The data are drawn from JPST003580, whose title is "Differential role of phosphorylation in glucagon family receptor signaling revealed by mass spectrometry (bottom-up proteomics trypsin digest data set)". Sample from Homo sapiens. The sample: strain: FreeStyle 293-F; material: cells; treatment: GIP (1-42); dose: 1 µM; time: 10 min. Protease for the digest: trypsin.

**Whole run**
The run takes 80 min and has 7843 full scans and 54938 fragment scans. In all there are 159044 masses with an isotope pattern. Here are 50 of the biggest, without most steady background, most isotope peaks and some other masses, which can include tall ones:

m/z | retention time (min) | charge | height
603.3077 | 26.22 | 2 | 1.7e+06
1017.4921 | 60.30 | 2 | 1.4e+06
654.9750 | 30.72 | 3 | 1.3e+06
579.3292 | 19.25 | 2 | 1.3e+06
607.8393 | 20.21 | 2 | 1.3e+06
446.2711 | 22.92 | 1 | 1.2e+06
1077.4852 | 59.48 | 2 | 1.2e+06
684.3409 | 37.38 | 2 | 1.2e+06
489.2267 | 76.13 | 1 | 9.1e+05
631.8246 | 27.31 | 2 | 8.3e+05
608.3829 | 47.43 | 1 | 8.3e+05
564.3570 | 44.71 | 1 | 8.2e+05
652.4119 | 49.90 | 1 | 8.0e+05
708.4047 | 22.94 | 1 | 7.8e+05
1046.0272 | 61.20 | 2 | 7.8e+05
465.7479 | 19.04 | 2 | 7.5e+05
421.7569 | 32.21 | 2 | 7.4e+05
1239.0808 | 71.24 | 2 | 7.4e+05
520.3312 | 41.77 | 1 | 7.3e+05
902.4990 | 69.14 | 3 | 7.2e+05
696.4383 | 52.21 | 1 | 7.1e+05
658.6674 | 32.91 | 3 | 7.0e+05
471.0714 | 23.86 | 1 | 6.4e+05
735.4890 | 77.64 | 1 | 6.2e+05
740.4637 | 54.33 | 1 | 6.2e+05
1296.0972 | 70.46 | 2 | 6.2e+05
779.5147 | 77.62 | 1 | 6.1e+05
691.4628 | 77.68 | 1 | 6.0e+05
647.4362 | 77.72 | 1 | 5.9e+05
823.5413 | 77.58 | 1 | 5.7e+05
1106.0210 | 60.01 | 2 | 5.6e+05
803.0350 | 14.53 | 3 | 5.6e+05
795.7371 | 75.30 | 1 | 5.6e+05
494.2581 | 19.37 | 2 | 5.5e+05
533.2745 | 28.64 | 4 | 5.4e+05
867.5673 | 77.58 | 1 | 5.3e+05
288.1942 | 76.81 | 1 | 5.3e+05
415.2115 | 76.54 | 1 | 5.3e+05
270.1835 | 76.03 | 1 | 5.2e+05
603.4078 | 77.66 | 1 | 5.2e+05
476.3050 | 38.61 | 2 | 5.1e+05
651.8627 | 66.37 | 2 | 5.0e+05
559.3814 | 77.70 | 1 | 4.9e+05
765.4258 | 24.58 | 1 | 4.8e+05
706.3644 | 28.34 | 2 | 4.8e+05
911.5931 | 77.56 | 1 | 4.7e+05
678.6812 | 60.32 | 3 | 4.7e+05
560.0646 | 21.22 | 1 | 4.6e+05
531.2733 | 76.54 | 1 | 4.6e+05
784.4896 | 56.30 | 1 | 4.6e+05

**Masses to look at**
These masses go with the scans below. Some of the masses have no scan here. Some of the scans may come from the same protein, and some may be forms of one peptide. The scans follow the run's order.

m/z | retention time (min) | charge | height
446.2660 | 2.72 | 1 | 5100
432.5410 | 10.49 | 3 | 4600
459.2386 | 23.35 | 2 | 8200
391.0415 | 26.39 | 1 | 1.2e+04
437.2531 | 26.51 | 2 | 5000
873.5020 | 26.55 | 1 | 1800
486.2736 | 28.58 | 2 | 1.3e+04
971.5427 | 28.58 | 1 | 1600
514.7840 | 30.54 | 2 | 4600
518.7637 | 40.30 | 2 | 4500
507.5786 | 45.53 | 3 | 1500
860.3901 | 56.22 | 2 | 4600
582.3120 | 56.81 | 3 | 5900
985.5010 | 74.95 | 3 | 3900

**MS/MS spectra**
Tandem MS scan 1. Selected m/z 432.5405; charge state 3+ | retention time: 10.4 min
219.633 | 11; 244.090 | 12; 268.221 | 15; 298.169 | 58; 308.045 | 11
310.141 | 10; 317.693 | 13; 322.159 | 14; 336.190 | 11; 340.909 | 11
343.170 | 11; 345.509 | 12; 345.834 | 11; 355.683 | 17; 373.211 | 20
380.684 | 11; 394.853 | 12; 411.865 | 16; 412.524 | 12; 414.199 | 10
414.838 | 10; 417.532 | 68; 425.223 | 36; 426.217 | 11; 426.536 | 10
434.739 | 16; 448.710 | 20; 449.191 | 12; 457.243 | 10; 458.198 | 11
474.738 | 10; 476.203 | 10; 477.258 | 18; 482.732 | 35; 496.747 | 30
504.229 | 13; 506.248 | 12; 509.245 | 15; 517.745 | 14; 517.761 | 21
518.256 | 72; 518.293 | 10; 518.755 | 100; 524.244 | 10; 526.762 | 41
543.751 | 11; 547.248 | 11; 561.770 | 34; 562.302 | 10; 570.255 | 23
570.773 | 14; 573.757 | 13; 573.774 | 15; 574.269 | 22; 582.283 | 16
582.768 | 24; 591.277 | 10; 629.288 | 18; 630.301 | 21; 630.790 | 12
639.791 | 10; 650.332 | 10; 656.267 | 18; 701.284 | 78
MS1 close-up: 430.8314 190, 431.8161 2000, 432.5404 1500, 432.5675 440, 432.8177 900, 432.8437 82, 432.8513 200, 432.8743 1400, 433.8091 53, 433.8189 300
Proposed peptide: not identified

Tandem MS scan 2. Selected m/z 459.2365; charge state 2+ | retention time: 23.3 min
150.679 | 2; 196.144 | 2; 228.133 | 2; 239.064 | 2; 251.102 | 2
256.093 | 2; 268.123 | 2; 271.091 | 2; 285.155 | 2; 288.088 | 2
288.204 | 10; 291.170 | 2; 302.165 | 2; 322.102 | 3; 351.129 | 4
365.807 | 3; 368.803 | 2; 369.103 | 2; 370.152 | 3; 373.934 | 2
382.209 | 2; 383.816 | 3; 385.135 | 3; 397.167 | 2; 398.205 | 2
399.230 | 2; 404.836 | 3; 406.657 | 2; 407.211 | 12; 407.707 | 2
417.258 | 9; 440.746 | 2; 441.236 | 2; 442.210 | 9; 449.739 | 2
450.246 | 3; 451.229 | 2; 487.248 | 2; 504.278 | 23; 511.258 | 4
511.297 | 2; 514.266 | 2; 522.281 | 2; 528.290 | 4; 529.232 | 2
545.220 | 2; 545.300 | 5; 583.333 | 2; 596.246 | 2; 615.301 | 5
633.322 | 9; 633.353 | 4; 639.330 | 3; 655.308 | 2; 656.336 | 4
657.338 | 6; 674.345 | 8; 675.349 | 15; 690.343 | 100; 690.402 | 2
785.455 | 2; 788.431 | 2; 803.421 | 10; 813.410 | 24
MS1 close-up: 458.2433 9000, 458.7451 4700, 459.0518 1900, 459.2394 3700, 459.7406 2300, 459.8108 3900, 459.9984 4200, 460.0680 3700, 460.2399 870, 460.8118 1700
Proposed peptide: NLGESEIR
Chance of being right: 0.99
Next best: none in contention
Source protein: 26S proteasome non-ATPase regulatory subunit 6 (PSMD6, Q15008)
Ion assignments: 288.204: y2; 504.278: y4; 633.322: y5; 690.343: y6; 803.421: y7; 228.133: b2; 285.155: b3; 399.230: y3-H2O; 487.248: y4-NH3; 615.301: y5-H2O; 397.167: b4-NH3

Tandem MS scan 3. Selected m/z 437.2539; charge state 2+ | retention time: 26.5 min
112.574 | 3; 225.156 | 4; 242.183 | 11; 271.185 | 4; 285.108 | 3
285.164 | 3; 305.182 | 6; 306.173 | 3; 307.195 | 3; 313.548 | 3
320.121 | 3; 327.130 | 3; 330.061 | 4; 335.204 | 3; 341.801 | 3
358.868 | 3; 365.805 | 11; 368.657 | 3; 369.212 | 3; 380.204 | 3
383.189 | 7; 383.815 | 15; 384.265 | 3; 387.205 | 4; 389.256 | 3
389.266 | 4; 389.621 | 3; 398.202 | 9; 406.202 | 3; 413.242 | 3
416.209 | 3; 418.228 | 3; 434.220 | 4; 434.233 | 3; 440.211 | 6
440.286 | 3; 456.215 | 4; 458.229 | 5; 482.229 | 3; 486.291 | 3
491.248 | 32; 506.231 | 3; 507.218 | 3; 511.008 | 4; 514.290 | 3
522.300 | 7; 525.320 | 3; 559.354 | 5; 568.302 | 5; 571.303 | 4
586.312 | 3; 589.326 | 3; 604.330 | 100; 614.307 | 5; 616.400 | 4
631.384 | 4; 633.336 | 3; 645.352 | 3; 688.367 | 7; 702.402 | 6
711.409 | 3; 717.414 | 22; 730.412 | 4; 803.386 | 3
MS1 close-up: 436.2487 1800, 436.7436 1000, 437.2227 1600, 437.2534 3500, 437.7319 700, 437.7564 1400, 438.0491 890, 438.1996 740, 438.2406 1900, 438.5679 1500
Proposed peptide: [+57.0215]-VLLGETGK
Chance of being right: 0.85
Next best: none in contention
Source protein: Small ribosomal subunit protein uS17 (RPS11, P62280)
Ion assignments: 305.182: y3; 434.220: y4; 491.248: y5; 604.330: y6; 717.414: y7; 440.286: b4; 416.209: y4-H2O; 413.242: int. LLGE

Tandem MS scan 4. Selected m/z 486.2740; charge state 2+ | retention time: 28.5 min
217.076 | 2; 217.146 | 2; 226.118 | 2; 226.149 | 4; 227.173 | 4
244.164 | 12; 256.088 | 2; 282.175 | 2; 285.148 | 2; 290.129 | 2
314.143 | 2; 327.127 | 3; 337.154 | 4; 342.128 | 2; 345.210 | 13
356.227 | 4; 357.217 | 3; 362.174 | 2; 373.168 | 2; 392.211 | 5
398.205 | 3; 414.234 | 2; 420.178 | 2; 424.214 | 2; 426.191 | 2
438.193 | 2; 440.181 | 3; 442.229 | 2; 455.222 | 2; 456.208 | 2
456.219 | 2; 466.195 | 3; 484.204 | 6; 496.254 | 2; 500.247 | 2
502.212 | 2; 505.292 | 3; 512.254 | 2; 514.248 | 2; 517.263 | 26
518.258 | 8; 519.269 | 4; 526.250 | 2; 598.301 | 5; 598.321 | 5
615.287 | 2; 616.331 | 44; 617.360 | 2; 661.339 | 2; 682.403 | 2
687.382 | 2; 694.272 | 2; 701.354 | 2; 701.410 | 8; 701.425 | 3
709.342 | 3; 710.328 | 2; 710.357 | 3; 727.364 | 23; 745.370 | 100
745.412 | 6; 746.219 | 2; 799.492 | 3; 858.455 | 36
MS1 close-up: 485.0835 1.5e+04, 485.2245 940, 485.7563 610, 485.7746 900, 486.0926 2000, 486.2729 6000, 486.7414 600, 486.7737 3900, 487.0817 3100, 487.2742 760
Proposed peptide: IIEVGDTPK
Chance of being right: 0.99
Next best: none in contention
Source protein: Protein transport protein Sec61 subunit alpha isoform 1 (SEC61A1, P61619) (or a close relative)
Ion assignments: 244.164: y2; 345.210: y3; 517.263: y5; 616.331: y6; 745.370: y7; 858.455: y8; 227.173: b2; 442.229: y4-H2O; 598.321: y6-H2O; 727.364: y7-H2O; 373.168: int. VGDT

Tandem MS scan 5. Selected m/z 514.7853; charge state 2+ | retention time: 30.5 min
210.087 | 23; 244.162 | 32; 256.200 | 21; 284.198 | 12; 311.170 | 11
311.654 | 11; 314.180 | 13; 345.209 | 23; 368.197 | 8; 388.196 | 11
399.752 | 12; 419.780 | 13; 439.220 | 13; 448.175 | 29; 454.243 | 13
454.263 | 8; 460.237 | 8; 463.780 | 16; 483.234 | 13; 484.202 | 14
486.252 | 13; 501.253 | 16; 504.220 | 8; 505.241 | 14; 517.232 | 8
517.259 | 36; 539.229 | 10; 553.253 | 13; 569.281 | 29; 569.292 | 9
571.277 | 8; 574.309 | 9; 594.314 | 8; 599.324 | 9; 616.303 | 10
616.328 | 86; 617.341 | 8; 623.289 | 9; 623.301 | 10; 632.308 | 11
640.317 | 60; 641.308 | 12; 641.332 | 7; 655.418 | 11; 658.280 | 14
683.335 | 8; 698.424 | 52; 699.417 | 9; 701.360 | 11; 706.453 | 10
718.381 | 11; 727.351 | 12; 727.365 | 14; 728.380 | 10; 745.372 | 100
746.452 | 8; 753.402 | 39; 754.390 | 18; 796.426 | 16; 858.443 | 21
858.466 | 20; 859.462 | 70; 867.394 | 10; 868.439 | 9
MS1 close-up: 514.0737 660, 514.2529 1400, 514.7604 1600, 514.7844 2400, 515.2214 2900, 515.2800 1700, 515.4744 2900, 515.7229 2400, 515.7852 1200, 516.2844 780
Relative to scan 4, the neutral mass is about 57.02 Da heavier. The peaks in common include scan 4's y2, y3, y5, y6, y7 and y8. Moved by the same mass: that scan's b2 to 284.198.
Proposed peptide: [+57.0215]-IIEVGDTPK
Chance of being right: 0.80
Next best: none in contention
Source protein: Protein transport protein Sec61 subunit alpha isoform 1 (SEC61A1, P61619) (or a close relative), if the peptide is right
Ion assignments: 244.162: y2; 345.209: y3; 460.237: y4; 517.259: y5; 616.328: y6; 745.372: y7; 858.466: y8; 284.198: b2; 727.365: y7-H2O; 256.200: a2

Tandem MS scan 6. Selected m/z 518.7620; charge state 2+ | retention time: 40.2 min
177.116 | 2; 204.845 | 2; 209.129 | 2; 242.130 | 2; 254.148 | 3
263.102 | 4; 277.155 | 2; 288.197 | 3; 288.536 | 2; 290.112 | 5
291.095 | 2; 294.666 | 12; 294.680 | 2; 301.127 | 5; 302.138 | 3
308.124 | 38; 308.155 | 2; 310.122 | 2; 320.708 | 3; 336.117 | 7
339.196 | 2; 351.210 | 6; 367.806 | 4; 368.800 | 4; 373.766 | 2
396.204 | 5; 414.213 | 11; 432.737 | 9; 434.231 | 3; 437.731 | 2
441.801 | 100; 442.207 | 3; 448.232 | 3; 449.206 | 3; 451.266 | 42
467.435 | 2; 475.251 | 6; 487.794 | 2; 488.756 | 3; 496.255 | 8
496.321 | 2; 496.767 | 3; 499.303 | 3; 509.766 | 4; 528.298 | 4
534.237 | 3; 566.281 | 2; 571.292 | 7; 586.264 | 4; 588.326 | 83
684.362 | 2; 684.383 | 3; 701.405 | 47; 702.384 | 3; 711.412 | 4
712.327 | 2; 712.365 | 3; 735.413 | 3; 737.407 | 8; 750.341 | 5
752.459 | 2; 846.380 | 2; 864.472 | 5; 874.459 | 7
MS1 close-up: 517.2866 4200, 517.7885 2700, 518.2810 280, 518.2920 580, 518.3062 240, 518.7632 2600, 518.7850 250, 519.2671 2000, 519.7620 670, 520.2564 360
Proposed peptide: [+57.0215]-DYLHYIR
Chance of being right: 0.65
Next best: D[+57.0215]YLHYIR, probability 0.25
Localization is not certain.
Source protein: Small ribosomal subunit protein uS17 (RPS11, P62280)
Ion assignments under the best match: 288.197: y2; 451.266: y3; 588.326: y4; 294.666: y4 2+; 701.405: y5; 351.210: y5 2+; 864.472: y6; 432.737: y6 2+; 336.117: b2; 449.206: b3; 586.264: b4; 571.292: y4-NH3; 684.383: y5-NH3; 308.124: a2; 509.766: precursor-H2O 2+; 277.155: int. YL; 301.127: int. HY; 414.213: int. YLH

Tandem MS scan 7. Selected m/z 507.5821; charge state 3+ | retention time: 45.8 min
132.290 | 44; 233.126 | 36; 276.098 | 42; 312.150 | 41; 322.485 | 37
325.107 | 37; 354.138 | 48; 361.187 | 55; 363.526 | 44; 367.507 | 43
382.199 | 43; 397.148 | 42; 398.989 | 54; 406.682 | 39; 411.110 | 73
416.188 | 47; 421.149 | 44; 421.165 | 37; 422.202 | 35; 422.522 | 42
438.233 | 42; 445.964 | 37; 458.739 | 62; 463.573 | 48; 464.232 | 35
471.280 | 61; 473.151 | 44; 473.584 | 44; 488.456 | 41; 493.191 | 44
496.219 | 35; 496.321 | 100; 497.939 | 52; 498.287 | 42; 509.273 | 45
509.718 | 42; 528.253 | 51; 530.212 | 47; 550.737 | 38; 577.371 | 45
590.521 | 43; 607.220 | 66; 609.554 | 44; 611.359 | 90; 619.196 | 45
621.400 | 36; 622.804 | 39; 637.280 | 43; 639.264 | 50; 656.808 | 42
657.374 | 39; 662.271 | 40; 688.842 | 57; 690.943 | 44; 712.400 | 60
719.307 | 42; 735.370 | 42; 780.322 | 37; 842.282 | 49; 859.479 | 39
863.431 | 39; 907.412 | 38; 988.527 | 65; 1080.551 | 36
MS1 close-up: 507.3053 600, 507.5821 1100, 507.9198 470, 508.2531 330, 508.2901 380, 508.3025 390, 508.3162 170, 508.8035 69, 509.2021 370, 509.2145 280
Proposed peptide: [+57.0215]-SPYQEFTDHLVK
Chance of being right: 0.90
Next best: none in contention
Source protein: Small ribosomal subunit protein uS5 (RPS2, P15880)
Ion assignments: 496.321: y4; 611.359: y5; 712.400: y6; 859.479: y7; 988.527: y8; 688.842: y11 2+; 662.271: b5

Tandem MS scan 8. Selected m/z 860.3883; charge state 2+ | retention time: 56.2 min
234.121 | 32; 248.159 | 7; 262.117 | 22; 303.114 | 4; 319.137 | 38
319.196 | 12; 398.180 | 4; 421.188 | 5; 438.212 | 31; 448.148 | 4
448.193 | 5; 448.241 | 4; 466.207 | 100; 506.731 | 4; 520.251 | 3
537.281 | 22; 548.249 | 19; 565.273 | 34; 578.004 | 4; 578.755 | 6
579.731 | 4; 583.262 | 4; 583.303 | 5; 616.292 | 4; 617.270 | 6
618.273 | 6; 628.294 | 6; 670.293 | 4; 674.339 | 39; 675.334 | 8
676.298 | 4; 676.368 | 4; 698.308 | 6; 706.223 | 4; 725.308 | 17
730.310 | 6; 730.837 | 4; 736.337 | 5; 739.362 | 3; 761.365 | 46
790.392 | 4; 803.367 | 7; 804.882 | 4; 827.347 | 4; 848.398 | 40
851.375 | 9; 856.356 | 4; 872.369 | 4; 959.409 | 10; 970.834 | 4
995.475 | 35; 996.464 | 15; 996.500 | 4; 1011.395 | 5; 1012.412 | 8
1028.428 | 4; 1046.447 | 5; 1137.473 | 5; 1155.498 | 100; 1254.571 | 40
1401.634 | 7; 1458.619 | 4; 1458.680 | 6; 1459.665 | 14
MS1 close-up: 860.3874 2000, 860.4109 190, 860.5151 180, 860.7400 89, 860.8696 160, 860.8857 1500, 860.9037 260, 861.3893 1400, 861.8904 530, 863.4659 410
Proposed peptide: [+57.0215]-GFGFVC[+57.0215]FSSPEEATK
Chance of being right: 0.90
Next best: none in contention
Source protein: Polyadenylate-binding protein 1 (PABPC1, P11940) (or a close relative)
Ion assignments: 248.159: y2; 319.196: y3; 448.241: y4; 674.339: y6; 761.365: y7; 848.398: y8; 995.475: y9; 1155.498: y10; 1254.571: y11; 1401.634: y12; 1458.680: y13; 803.367: y14 2+; 262.117: b2; 319.137: b3; 466.207: b4; 565.273: b5; 725.308: b6; 872.369: b7; 959.409: b8; 1046.447: b9; 1137.473: y10-H2O; 448.193: b4-H2O; 1028.428: b9-H2O; 234.121: a2; 438.212: a4; 537.281: a5; 851.375: precursor-H2O 2+

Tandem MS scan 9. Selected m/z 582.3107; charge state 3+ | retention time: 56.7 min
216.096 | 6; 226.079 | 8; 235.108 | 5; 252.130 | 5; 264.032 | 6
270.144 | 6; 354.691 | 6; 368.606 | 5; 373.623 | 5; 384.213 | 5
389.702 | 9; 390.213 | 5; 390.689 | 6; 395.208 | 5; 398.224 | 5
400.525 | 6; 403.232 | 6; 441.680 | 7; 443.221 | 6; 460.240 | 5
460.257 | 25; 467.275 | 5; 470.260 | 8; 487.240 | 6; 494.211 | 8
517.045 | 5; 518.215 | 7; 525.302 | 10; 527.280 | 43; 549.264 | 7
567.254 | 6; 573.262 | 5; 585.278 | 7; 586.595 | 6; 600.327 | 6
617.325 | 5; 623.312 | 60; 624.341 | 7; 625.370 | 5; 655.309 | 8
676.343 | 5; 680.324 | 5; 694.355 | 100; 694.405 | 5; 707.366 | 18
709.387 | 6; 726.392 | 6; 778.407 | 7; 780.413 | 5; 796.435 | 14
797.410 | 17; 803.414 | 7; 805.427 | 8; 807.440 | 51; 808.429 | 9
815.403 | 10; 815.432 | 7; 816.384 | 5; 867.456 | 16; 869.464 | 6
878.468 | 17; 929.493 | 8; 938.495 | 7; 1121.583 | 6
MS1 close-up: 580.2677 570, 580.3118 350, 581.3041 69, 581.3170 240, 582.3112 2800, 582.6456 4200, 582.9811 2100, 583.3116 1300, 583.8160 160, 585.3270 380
Proposed peptide: [+57.0215]-IINEPTAAAIAYGLDR
Chance of being right: 0.70
Next best: none in contention
Source protein: Heat shock 70 kDa protein 1A (HSPA1A, P0DMV8) (or a close relative), if the peptide is right
Ion assignments: 403.232: y3; 460.257: y4; 623.312: y5; 694.355: y6; 807.440: y7; 878.468: y8; 1121.583: y11; 527.280: b4; 624.341: b5; 796.435: b7; 867.456: b8; 938.495: b9; 443.221: y4-NH3; 676.343: y6-H2O; 707.366: b6-H2O; 778.407: b7-H2O; 235.108: int. AY; 270.144: int. PTA; 525.302: int. PTAAAI

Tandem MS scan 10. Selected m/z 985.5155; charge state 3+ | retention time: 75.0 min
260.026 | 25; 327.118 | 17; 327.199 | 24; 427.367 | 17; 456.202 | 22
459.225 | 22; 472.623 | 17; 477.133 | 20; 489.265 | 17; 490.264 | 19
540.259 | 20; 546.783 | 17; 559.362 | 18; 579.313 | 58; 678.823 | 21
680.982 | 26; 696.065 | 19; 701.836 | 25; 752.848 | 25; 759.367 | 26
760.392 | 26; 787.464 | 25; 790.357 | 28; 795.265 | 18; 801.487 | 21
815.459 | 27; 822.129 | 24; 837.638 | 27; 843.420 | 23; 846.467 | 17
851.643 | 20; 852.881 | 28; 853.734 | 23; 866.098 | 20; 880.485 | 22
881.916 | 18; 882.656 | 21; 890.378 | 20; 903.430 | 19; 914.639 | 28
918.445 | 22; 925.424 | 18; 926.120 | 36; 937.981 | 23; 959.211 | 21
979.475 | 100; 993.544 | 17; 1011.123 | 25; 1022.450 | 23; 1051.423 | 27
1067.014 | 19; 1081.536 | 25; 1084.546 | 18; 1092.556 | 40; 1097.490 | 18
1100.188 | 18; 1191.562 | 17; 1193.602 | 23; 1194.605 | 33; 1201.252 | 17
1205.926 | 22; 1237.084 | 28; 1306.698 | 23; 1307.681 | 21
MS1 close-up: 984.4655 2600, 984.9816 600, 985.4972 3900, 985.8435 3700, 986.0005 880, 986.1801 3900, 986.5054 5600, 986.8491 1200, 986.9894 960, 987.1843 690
Proposed peptide: NVLIFDLGGGTFDVSILTIDDGIFE[+57.0215]VK
Chance of being right: 0.35
Next best: none in contention
Source protein: Heat shock 70 kDa protein 1A (HSPA1A, P0DMV8), if the peptide is right
Ion assignments: 579.313: y4; 979.475: y8; 1092.556: y9; 546.783: y9 2+; 1193.602: y10; 1306.698: y11; 327.199: b3; 815.459: b7; 1194.605: y10 isotope

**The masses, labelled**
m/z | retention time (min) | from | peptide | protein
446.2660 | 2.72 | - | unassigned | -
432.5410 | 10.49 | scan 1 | unassigned | -
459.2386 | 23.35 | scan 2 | NLGESEIR | PSMD6
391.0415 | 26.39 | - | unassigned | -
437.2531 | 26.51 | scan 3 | [+57.0215]-VLLGETGK | RPS11
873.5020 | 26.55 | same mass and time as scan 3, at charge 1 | [+57.0215]-VLLGETGK | RPS11
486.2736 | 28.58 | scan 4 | IIEVGDTPK | SEC61A1 (or a close relative)
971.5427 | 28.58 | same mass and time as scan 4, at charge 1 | IIEVGDTPK | SEC61A1 (or a close relative)
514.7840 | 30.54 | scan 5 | [+57.0215]-IIEVGDTPK (uncertain) | SEC61A1 (or a close relative), if the peptide is right
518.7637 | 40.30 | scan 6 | [+57.0215]-DYLHYIR (site uncertain) | RPS11
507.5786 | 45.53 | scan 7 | [+57.0215]-SPYQEFTDHLVK | RPS2
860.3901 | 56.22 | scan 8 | [+57.0215]-GFGFVC[+57.0215]FSSPEEATK | PABPC1 (or a close relative)
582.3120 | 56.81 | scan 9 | [+57.0215]-IINEPTAAAIAYGLDR (uncertain) | HSPA1A (or a close relative), if the peptide is right
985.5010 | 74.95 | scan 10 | NVLIFDLGGGTFDVSILTIDDGIFE[+57.0215]VK (only a guess) | HSPA1A, if the peptide is right

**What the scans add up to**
- Scans 3 and 6: 2 peptides of Small ribosomal subunit protein uS17 (RPS11, P62280). These scans cover residues 23-30 and 91-97 of its 158 residues.